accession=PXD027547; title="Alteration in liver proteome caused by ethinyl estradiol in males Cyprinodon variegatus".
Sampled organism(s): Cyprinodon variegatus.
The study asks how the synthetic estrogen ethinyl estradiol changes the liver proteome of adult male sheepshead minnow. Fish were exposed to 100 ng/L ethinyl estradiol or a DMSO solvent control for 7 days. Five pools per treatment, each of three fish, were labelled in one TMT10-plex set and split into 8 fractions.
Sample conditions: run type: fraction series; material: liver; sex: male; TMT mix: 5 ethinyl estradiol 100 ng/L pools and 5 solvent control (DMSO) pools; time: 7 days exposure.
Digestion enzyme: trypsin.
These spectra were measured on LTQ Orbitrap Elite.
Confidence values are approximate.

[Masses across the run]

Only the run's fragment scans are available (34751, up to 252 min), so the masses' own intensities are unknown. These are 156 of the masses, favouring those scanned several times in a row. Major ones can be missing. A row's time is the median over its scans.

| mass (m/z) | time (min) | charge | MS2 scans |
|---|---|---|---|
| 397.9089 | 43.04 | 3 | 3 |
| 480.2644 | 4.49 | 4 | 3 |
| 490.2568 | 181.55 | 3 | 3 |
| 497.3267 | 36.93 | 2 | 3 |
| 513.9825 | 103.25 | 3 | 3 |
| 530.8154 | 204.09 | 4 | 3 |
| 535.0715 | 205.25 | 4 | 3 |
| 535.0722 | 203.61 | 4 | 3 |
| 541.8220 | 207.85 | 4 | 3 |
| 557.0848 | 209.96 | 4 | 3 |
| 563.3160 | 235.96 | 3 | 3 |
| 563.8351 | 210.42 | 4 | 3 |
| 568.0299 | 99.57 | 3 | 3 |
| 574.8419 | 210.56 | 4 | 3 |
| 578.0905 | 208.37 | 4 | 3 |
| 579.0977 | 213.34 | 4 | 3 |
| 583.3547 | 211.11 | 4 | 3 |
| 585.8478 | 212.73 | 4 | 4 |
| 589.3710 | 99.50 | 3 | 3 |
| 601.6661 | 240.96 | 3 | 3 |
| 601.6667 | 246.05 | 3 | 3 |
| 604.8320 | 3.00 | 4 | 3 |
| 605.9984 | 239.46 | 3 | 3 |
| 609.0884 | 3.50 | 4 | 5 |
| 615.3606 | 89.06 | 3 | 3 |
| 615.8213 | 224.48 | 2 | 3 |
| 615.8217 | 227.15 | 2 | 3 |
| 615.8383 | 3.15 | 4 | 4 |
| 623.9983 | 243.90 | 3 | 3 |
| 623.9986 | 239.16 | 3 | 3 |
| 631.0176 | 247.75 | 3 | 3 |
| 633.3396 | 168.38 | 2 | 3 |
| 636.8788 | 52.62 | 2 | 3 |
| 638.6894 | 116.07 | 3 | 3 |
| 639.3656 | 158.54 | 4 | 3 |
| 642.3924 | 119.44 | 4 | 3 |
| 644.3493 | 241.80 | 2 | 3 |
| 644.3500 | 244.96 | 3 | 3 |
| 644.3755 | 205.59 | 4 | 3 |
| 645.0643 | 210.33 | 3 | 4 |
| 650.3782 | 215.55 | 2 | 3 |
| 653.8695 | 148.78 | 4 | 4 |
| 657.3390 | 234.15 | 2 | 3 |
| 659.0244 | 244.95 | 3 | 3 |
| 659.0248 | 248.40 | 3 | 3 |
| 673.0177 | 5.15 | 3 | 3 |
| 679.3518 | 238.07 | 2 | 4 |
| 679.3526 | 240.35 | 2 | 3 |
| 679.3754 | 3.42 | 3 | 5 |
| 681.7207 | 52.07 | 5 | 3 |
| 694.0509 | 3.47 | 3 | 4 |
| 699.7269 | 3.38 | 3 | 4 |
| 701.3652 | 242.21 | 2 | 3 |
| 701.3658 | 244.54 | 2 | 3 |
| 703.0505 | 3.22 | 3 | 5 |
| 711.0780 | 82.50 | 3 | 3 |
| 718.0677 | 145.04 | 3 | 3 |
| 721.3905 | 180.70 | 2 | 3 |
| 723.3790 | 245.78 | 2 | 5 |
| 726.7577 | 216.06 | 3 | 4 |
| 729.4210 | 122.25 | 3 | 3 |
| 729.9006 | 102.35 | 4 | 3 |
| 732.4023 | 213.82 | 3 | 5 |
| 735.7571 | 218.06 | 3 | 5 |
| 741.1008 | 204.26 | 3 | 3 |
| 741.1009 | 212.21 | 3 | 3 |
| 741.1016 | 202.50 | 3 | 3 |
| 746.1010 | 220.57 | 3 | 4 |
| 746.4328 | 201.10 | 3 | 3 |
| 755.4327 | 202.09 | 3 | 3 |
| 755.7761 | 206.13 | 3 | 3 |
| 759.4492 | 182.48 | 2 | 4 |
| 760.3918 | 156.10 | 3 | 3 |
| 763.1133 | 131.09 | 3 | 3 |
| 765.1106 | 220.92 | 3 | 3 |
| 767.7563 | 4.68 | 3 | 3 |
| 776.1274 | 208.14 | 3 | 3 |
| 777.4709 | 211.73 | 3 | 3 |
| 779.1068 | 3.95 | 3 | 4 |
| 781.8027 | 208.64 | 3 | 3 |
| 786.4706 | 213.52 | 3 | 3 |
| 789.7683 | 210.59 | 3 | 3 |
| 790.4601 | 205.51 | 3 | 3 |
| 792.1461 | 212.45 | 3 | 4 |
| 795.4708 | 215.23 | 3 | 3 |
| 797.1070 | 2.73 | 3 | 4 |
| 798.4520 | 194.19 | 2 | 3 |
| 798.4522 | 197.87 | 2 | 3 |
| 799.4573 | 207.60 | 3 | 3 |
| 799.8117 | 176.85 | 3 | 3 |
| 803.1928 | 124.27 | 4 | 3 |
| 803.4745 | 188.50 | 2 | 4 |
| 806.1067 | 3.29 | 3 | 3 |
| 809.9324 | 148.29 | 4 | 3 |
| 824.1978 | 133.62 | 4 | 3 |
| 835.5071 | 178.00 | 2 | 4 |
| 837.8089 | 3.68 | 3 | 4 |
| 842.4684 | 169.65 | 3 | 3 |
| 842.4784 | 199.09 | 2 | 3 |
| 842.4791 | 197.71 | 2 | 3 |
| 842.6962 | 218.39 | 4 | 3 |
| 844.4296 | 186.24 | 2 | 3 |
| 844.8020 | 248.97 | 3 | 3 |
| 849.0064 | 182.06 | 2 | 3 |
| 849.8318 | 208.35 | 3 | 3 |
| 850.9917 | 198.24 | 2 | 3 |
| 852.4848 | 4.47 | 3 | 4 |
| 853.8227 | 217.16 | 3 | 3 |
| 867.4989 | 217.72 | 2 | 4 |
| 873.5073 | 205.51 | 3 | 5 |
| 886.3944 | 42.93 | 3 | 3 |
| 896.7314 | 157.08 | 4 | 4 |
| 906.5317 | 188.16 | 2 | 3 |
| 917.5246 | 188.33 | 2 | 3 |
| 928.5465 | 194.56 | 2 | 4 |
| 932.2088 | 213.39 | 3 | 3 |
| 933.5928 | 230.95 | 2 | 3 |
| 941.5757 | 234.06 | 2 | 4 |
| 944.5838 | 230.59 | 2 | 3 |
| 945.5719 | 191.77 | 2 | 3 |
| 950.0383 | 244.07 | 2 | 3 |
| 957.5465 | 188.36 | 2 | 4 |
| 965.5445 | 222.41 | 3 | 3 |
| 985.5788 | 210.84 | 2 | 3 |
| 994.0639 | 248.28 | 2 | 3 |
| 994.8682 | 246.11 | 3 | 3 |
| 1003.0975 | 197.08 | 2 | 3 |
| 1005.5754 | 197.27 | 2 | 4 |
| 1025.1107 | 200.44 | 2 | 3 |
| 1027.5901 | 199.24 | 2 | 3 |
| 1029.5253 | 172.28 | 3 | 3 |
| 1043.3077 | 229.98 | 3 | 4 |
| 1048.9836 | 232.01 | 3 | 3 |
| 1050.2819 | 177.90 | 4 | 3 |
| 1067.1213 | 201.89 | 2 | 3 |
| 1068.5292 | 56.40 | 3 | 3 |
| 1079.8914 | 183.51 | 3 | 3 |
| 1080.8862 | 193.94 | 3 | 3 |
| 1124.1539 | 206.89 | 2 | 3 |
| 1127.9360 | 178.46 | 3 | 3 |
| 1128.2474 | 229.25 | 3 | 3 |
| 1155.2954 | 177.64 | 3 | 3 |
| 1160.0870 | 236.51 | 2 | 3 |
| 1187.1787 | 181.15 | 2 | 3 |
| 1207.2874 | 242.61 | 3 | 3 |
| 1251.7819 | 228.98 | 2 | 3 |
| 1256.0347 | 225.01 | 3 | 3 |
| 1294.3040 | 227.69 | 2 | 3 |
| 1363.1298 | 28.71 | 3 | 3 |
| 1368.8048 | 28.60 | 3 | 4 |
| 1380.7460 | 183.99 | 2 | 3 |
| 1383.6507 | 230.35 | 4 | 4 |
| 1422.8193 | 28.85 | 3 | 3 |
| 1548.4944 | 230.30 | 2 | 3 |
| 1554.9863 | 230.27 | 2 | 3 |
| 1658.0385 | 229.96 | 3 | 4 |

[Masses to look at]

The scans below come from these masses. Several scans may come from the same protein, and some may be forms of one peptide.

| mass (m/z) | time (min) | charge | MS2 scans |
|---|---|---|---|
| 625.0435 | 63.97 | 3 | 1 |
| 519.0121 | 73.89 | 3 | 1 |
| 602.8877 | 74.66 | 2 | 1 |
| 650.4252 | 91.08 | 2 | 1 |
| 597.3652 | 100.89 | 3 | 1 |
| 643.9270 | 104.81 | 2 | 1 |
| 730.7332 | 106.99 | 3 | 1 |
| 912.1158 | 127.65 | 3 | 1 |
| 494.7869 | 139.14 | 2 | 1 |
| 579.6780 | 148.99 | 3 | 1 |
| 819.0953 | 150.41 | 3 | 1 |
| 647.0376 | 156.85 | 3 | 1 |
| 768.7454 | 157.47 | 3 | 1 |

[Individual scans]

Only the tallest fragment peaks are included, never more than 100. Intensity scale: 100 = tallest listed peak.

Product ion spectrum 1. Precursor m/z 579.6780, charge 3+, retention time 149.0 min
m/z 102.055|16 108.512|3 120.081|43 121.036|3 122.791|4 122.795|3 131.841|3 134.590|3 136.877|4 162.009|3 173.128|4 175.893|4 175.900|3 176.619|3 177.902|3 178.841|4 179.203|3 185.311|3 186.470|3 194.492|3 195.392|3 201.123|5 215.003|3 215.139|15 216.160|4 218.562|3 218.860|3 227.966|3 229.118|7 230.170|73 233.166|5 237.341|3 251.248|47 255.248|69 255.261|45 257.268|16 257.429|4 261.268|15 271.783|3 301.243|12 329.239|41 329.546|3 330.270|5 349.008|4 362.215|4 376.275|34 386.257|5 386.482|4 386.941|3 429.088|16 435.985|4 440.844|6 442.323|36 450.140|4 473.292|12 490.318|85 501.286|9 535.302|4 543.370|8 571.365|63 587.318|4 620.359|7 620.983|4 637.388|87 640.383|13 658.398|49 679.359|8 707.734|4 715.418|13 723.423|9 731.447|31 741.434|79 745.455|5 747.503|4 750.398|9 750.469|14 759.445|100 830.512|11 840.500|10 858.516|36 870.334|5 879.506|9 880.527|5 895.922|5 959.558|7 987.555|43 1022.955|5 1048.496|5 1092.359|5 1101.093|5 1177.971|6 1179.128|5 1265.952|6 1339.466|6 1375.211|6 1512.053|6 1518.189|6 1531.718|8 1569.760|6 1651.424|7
ID: (tmt)-VLESTVEIFNK(tmt), near certain
Source protein: Vacuolar protein sorting-associated protein 35 (A0A3Q2EAN4)
Fragment annotation:
759.45	b5
637.39	y3
490.32	y2
741.43	b5-H2O
230.17	intact tag
571.37	b3
658.40	b4
120.08	immonium F
987.56	b7
329.24	b1
442.32	b2
858.52	b6
376.28	y1
731.45	a5
102.06	immonium E
750.47	y4
640.38	b4-H2O
301.24	a1
473.29	y2-NH3
840.50	b6-H2O
879.51	y5
543.37	a3
229.12	int VE
620.36	y3-NH3
959.56	a7
201.12	int TV
173.13	int TV-CO

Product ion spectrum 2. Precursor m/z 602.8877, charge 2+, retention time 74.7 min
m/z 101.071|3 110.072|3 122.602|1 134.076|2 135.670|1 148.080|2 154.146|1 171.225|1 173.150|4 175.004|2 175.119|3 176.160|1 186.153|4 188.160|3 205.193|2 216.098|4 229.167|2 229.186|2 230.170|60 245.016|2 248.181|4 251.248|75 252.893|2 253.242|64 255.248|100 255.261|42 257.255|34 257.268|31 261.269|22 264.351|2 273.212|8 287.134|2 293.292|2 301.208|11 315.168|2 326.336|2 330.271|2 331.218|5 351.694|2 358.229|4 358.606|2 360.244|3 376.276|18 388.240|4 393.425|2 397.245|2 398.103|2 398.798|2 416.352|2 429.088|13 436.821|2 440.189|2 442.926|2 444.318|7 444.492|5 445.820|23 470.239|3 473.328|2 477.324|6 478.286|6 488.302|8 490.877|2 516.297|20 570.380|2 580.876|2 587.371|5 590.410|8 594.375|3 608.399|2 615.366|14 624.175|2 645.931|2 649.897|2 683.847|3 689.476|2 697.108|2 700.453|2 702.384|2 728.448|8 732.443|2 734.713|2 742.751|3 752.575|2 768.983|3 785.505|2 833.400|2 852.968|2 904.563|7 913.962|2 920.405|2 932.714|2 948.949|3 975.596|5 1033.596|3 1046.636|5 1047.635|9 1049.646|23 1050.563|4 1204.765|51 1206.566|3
ID: (tmt)-ASQVLTK(tmt), likely
Source protein: Proton-coupled zinc antiporter SLC30A9, mitochondrial (A0A3Q2C7T8), if the peptide is right
Fragment annotation:
230.17	intact tag
1204.77	p
516.30	b3
376.28	y1
615.37	b4
301.21	b1
590.41	y3
728.45	b5
488.30	a3
273.21	a1
904.56	y6
477.32	y2
587.37	a4
388.24	b2
594.38	p-NH3(2+)
101.07	immonium Q
360.24	a2
689.48	y4
700.45	a5

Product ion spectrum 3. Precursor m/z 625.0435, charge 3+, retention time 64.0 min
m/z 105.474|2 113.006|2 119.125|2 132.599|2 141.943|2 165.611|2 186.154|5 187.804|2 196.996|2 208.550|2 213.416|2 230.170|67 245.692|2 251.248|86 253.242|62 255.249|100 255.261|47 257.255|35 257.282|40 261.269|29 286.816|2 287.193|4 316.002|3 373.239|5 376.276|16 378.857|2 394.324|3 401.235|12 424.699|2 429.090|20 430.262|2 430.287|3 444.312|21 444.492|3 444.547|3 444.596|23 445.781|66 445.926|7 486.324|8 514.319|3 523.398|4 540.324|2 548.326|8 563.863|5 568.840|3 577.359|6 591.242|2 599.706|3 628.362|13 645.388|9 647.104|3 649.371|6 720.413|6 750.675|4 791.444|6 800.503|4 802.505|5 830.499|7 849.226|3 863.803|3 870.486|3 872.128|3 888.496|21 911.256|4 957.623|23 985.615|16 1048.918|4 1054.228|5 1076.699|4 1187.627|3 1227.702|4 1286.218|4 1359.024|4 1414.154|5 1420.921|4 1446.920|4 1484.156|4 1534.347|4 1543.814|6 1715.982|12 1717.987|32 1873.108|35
ID: (tmt)-GNLNK(tmt)PAATGDK(tmt), very likely
Source protein: Prolactin regulatory element binding (A0A3Q2D196)
Fragment annotation:
230.17	intact tag
1873.11	p
957.62	a5
888.50	y7
376.28	y1
985.62	b5
628.36	b4
401.24	b2
486.32	a3
548.33	y3
577.36	b7(2+)
791.44	y6
649.37	y4
720.41	y5
373.24	a2
287.19	b1
870.49	y7-H2O
514.32	b3
568.84	b7-NH3(2+)

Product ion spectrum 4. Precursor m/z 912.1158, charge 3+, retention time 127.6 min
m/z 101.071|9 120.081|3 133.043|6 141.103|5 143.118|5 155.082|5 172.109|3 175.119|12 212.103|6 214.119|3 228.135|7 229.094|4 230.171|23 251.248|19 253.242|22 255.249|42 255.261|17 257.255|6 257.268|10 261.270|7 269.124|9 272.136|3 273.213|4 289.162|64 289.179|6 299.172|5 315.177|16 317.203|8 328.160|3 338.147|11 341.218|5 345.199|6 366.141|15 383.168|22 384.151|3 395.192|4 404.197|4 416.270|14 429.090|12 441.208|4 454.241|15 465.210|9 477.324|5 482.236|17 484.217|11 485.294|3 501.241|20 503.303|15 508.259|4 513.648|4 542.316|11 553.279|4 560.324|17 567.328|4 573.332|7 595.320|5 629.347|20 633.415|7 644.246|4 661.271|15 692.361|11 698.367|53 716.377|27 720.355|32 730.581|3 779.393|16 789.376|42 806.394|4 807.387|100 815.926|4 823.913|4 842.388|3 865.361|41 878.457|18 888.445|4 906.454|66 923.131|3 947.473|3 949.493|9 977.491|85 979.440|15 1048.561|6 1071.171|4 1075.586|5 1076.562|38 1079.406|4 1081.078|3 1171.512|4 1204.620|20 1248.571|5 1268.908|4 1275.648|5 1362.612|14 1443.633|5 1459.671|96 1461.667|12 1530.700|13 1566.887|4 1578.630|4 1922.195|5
ID: (tmt)-SVSGC(cam)SVAVQAPGGGNVLGFC(cam)PDGGR, near certain
Source protein: Aldehyde dehydrogenase 16 family, member A1 (A0A3Q2FW60)
Fragment annotation:
807.39	b6
1459.67	y15
977.49	b8
906.45	b7
289.16	y3
789.38	b6-H2O
865.36	y8
1076.56	b9
720.36	b5
230.17	intact tag
383.17	int PGGGN
501.24	y5
1204.62	b10
878.46	a7
482.24	int PGGGNV
560.32	b4
779.39	a6
503.30	b3
661.27	y6
416.27	b2
1362.61	y14
1530.70	y16
175.12	y1
484.22	y5-NH3
542.32	b4-H2O
692.36	a5
269.12	int PGGG
949.49	a8
101.07	immonium Q
317.20	b1
228.14	int VQ
1048.56	a9
133.04	immonium C(cam)
212.10	int PGG
1248.57	y12
155.08	int PG
299.17	int AVQ
1275.65	b11
229.09	int GGN
888.45	b7-H2O
644.25	y6-NH3
120.08	immonium F
214.12	int NV
272.14	y3-NH3
328.16	int GGNV
485.29	b3-H2O

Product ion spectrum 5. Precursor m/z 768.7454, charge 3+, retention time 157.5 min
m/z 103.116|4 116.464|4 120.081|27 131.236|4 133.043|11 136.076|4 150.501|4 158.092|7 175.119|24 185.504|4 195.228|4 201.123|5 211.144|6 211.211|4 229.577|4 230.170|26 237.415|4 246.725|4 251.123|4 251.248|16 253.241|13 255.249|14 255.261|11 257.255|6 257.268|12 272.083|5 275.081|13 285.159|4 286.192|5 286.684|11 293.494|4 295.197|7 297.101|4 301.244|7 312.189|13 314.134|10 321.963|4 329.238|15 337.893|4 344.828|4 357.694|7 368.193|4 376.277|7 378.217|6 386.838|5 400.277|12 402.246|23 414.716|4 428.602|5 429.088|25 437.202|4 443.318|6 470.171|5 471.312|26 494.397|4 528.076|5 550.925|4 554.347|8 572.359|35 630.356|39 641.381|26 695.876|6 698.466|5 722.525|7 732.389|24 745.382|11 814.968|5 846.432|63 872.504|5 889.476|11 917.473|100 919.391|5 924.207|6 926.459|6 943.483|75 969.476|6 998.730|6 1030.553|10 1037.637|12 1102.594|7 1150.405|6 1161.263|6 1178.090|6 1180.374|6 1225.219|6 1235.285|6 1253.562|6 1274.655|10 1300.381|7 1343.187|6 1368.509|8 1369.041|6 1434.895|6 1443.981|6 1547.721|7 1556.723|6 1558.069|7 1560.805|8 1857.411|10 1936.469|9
ID: (tmt)-VAATC(cam)NAIAFIPTDLDQVR, near certain
Source protein: Eukaryotic translation initiation factor 3 subunit M (EIF3M, A0A3Q2DDB3)
Fragment annotation:
917.47	b7
943.48	y8
846.43	b6
630.36	y5
572.36	b4
120.08	immonium F
230.17	intact tag
471.31	b3
732.39	b5
175.12	y1
402.25	y3
329.24	b1
275.08	int C(cam)N
312.19	int IPT
400.28	b2
745.38	y6
889.48	a7
133.04	immonium C(cam)
314.13	int PTD
1030.55	b8
554.35	b4-H2O
158.09	y1-NH3
301.24	a1
443.32	a3
211.14	int IP
926.46	y8-NH3
414.72	y7-H2O(2+)

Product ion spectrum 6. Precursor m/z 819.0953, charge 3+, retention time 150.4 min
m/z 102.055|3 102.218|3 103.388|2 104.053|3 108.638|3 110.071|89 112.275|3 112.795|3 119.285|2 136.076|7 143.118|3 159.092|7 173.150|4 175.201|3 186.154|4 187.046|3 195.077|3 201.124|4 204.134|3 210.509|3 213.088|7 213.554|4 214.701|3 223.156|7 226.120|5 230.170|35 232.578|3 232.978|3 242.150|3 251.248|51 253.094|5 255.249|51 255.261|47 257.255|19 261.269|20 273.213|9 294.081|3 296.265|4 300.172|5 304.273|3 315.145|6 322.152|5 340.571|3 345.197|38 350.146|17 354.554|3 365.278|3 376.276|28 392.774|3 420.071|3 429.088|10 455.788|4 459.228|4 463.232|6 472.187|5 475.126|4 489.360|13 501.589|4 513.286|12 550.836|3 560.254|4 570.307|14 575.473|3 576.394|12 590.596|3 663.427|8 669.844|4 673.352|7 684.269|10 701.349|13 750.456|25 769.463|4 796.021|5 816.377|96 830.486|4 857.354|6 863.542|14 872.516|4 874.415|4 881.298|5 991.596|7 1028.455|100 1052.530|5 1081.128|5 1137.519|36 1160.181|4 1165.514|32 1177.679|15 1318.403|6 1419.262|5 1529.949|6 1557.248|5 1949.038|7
ID: (tmt)-DPAGMDPDHIWQLSSSLK(tmt), near certain
Source protein: Signal peptidase complex subunit 2 (A0A3Q2DFQ4)
Fragment annotation:
1028.46	b8
816.38	b6
110.07	immonium H
345.20	b1
1137.52	a9
230.17	intact tag
1165.51	b9
376.28	y1
750.46	y5
350.15	int PDH
1177.68	y8
863.54	y6
570.31	b4
701.35	b5
489.36	y2
513.29	b3
576.39	y3
663.43	y4
213.09	int DP
991.60	y7
159.09	immonium W
673.35	a5
463.23	int PDHI
315.15	int WQ
253.09	int DH
226.12	int PAG
300.17	int IW
472.19	int PAGMD
201.12	int LS
242.15	int QL
104.05	immonium M

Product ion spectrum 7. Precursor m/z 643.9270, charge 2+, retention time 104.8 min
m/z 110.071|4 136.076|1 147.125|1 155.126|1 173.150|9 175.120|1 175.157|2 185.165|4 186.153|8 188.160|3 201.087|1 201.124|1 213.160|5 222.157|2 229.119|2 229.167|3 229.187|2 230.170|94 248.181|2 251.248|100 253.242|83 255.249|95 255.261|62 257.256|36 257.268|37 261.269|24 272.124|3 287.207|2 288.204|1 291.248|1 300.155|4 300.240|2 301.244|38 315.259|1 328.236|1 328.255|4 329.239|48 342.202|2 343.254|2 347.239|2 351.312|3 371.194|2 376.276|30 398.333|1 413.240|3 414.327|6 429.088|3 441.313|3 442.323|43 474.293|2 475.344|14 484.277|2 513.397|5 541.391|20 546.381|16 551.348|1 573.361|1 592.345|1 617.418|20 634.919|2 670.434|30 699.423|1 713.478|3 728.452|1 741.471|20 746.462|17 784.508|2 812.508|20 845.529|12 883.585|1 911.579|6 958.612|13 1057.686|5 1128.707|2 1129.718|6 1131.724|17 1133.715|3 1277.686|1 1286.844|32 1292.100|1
ID: (tmt)-VLVEAAVK(tmt), near certain
Source protein: Aldehyde dehydrogenase 16 family, member A1 (A0A3Q2FW60)
Fragment annotation:
230.17	intact tag
329.24	b1
442.32	b2
301.24	a1
1286.84	p
670.43	b4
376.28	y1
812.51	b6
541.39	b3
617.42	y4
741.47	b5
746.46	y5
546.38	y3
475.34	y2
958.61	y7
845.53	y6
414.33	a2
911.58	b7
513.40	a3
300.16	int VEA
272.12	int EAA
413.24	int LVEA
713.48	a5
342.20	int LVE
371.19	int VEAA
784.51	a6
634.92	p-H2O(2+)
728.45	y5-H2O
883.59	a7

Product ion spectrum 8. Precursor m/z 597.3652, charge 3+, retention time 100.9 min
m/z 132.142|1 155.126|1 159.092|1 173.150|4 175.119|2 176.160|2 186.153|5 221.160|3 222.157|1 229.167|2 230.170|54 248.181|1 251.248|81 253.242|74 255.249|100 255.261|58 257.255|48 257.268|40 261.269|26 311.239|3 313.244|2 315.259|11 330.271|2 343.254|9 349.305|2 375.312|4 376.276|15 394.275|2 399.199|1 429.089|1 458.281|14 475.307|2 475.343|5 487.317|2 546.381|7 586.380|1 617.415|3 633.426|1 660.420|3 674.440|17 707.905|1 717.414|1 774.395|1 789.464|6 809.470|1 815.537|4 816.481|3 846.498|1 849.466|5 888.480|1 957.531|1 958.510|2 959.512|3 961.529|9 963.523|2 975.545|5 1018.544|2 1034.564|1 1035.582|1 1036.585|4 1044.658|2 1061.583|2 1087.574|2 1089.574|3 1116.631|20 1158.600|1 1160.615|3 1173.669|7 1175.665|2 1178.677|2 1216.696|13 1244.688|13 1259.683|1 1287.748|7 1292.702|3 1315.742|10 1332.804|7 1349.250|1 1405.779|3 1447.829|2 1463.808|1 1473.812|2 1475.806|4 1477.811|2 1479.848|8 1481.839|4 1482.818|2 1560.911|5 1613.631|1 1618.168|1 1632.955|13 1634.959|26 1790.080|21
ID: (tmt)-IDK(tmt)WDGAAVK(tmt), near certain
Source protein: Signal peptidase complex subunit 2 (A0A3Q2DFQ4)
Fragment annotation:
230.17	intact tag
1790.08	p
674.44	y5
376.28	y1
458.28	b2
315.26	a1
1315.74	b8
343.25	b1
1173.67	b6
1332.80	y8
546.38	y3
1287.75	a8
789.46	y6
475.34	y2
975.55	y7
815.54	b3
617.42	y4
1447.83	y9
958.51	y7-NH3
159.09	immonium W
707.91	b9(2+)
957.53	y7-H2O

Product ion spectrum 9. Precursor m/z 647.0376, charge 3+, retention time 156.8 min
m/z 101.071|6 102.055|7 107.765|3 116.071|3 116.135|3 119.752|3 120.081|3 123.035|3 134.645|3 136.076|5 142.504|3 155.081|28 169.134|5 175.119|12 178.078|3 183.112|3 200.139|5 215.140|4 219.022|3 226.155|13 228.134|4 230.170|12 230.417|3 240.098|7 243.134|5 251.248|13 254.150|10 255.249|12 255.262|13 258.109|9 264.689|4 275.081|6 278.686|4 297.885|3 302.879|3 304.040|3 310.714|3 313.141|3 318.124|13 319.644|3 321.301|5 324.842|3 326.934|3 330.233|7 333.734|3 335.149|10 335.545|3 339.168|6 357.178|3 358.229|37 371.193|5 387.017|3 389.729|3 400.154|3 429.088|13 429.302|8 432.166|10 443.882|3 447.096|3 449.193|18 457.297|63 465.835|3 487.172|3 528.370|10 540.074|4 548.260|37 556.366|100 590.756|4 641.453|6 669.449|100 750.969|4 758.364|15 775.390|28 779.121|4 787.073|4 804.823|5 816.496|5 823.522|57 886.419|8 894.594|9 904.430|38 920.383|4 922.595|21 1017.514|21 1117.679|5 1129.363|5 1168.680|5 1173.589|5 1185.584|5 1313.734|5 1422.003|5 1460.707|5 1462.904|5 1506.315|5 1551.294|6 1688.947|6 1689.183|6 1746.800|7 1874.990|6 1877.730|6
ID: (tmt)-QVVLPGVLEQVVNC(cam)R, near certain
Source protein: Vacuolar protein sorting-associated protein 35 (A0A3Q2EAN4)
Fragment annotation:
669.45	b4
556.37	b3
457.30	b2
823.52	b6
904.43	y7
358.23	b1
548.26	y4
775.39	y6
155.08	int PG
922.60	b7
1017.51	y8
449.19	y3
758.36	y6-NH3
318.12	y2-NH3
230.17	intact tag
175.12	y1
528.37	a3
432.17	y3-NH3
254.15	int PGV
335.15	y2
258.11	int EQ
894.59	a7
886.42	y7-H2O
429.30	a2
330.23	a1
102.06	immonium E
240.10	int EQ-H2O
275.08	int NC(cam)
641.45	a4
101.07	immonium Q
339.17	int EQV-H2O
243.13	int LE
371.19	int LEQ
200.14	int QV-CO
228.13	int QV
215.14	int LE-CO
357.18	int EQV

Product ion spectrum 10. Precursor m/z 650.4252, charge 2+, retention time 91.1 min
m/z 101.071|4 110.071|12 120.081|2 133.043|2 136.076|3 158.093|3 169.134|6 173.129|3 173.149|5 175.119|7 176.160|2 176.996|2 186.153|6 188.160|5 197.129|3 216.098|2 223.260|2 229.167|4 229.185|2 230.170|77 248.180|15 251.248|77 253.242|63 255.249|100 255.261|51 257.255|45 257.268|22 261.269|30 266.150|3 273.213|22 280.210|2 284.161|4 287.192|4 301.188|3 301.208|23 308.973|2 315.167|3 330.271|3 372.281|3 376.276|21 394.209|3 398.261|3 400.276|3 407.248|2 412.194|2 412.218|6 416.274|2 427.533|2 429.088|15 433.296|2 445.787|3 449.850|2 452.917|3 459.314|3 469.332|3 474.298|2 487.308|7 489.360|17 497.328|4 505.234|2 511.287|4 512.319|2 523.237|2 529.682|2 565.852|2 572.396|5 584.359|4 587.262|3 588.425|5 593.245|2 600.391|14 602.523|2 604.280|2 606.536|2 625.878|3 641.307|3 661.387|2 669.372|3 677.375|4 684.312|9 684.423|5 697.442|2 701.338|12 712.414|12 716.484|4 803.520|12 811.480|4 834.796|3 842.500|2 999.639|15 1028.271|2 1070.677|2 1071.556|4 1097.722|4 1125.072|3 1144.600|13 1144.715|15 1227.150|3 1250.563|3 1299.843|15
ID: (tmt)-APVSQVLK(tmt), near certain
Source protein: Tetraspanin (A0A3Q2DUZ6)
Fragment annotation:
230.17	intact tag
301.21	b1
273.21	a1
376.28	y1
489.36	y2
1299.84	p
999.64	y7
803.52	y5
712.41	b5
588.43	y3
684.42	a5
716.48	y4
497.33	b3
101.07	immonium Q
584.36	b4
811.48	b6
469.33	a3
398.26	b2

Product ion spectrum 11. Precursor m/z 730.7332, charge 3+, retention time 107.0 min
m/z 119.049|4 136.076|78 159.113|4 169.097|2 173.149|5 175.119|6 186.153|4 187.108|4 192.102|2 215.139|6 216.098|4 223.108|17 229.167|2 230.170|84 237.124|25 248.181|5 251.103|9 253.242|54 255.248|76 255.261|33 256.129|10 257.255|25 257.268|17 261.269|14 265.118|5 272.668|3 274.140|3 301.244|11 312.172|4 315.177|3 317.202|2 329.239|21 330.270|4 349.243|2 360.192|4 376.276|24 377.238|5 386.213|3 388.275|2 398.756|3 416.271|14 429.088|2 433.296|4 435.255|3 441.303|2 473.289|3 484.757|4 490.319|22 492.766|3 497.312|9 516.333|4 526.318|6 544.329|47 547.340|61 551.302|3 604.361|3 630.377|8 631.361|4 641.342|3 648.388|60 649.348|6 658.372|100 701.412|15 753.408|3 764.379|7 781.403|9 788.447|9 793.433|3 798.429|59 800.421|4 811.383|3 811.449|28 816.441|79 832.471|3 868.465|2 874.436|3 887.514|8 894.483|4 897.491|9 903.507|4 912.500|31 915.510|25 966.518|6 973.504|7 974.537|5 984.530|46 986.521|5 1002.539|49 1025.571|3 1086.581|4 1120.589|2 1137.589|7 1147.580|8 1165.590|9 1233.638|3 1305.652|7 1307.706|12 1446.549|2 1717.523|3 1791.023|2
ID: (tmt)-VSQNASVSYITYTGNK(tmt), near certain
Source protein: Aldehyde dehydrogenase 16 family, member A1 (A0A3Q2FW60)
Fragment annotation:
658.37	b4
230.17	intact tag
816.44	b6
136.08	immonium Y
547.34	y3
648.39	y4
798.43	b6-H2O
1002.54	b8
544.33	b3
984.53	b8-H2O
912.50	y6
811.45	y5
237.12	int TY-CO
915.51	b7
376.28	y1
490.32	y2
329.24	b1
223.11	int SY-CO
416.27	b2
301.24	a1
256.13	int SVS-H2O
788.45	a6
251.10	int SY
897.49	b7-H2O
630.38	y4-H2O
887.51	a7
526.32	b3-H2O
215.14	int IT
265.12	int TY
894.48	y6-H2O
187.11	int SV
631.36	y4-NH3
159.11	int SV-CO
216.10	int SQ
516.33	a3
274.14	int SVS
473.29	y2-NH3
641.34	b4-NH3
793.43	y5-H2O
169.10	int SV-H2O
388.28	a2

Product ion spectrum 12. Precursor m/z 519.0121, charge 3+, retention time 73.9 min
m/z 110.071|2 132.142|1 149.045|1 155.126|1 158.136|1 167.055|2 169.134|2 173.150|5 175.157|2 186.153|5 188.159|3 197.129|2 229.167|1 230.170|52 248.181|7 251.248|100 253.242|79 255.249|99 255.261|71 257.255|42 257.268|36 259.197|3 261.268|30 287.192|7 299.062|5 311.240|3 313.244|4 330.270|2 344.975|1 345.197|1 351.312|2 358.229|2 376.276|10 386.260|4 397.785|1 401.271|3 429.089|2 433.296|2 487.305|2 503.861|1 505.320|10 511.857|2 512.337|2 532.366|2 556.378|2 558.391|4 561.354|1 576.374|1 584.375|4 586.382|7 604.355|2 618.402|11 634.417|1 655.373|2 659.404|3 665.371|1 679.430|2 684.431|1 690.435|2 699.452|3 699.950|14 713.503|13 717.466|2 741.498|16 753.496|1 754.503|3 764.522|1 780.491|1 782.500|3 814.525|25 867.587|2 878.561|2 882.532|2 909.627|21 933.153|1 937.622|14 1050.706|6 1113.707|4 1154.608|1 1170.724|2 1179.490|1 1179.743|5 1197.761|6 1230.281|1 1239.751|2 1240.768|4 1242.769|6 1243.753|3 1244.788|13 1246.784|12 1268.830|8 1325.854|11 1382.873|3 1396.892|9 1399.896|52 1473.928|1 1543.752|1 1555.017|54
ID: (tmt)-GPK(tmt)PVIEK(tmt), very likely
Source protein: Anion exchange protein (A0A3Q2D550)
Fragment annotation:
1555.02	p
230.17	intact tag
814.53	y5
909.63	a5
741.50	b3
937.62	b5
713.50	a3
618.40	y3
505.32	y2
376.28	y1
1268.83	y7
287.19	b1
1050.71	b6
1179.74	b7
259.20	a1
699.45	y4-H2O
717.47	y4
487.31	y2-H2O

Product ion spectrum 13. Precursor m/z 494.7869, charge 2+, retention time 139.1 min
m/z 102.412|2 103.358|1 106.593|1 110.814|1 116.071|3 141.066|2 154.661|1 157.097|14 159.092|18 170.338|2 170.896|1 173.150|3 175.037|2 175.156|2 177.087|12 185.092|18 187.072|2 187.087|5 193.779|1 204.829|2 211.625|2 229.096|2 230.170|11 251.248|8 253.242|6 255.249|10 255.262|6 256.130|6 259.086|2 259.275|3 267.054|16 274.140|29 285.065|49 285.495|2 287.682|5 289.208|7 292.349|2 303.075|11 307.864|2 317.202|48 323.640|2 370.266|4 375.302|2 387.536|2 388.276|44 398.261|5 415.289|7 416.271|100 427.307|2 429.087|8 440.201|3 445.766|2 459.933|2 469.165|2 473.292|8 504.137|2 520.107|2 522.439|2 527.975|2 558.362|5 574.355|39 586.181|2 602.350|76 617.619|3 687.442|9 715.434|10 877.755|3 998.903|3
ID: (tmt)-SVWIPSA, toss-up
Source protein: Aldehyde dehydrogenase 16 family, member A1 (A0A3Q2FW60), if the peptide is right
Fragment annotation:
416.27	b2
602.35	b3
317.20	b1
388.28	a2
574.36	a3
274.14	y3
159.09	immonium W
185.09	int PS
157.10	int PS-CO
177.09	y2
230.17	intact tag
715.43	b4
687.44	a4
289.21	a1
256.13	y3-H2O
398.26	b2-H2O

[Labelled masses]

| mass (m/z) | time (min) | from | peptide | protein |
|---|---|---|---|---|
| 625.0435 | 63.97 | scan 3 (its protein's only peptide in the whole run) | (tmt)-GNLNK(tmt)PAATGDK(tmt) | Prolactin regulatory element binding (A0A3Q2D196) (rests on one peptide) |
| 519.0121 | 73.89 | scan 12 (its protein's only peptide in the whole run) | (tmt)-GPK(tmt)PVIEK(tmt) | Anion exchange protein (A0A3Q2D550) (rests on one peptide) |
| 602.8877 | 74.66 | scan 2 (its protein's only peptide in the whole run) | (tmt)-ASQVLTK(tmt) (uncertain) | Proton-coupled zinc antiporter SLC30A9, mitochondrial (A0A3Q2C7T8), if the peptide is right (rests on one peptide) |
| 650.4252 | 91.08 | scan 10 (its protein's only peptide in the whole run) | (tmt)-APVSQVLK(tmt) | Tetraspanin (A0A3Q2DUZ6) (rests on one peptide) |
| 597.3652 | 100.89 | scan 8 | (tmt)-IDK(tmt)WDGAAVK(tmt) | Signal peptidase complex subunit 2 (A0A3Q2DFQ4) |
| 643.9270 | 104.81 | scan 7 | (tmt)-VLVEAAVK(tmt) | Aldehyde dehydrogenase 16 family, member A1 (A0A3Q2FW60) |
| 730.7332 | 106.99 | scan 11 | (tmt)-VSQNASVSYITYTGNK(tmt) | Aldehyde dehydrogenase 16 family, member A1 (A0A3Q2FW60) |
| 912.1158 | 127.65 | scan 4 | (tmt)-SVSGC(cam)SVAVQAPGGGNVLGFC(cam)PDGGR | Aldehyde dehydrogenase 16 family, member A1 (A0A3Q2FW60) |
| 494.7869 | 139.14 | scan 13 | (tmt)-SVWIPSA (only a guess) | Aldehyde dehydrogenase 16 family, member A1 (A0A3Q2FW60), if the peptide is right |
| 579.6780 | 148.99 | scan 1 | (tmt)-VLESTVEIFNK(tmt) | Vacuolar protein sorting-associated protein 35 (A0A3Q2EAN4) |
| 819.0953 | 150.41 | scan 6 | (tmt)-DPAGMDPDHIWQLSSSLK(tmt) | Signal peptidase complex subunit 2 (A0A3Q2DFQ4) |
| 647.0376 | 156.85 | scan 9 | (tmt)-QVVLPGVLEQVVNC(cam)R | Vacuolar protein sorting-associated protein 35 (A0A3Q2EAN4) |
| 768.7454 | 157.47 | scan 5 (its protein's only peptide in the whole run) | (tmt)-VAATC(cam)NAIAFIPTDLDQVR | EIF3M (rests on one peptide) |

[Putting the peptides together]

- Scans 1 and 9: 2 peptides of Vacuolar protein sorting-associated protein 35 (A0A3Q2EAN4). These scans cover residues 213-227 and 345-355 of its 769 residues.
- Scans 4, 7 and 11: 3 peptides of Aldehyde dehydrogenase 16 family, member A1 (A0A3Q2FW60). These scans cover residues 229-244, 336-343 and 516-541 of its 788 residues. Scan 13 may belong here too.
- Scans 6 and 8: 2 peptides of Signal peptidase complex subunit 2 (A0A3Q2DFQ4). These scans cover residues 23-32 and 122-139 of its 201 residues.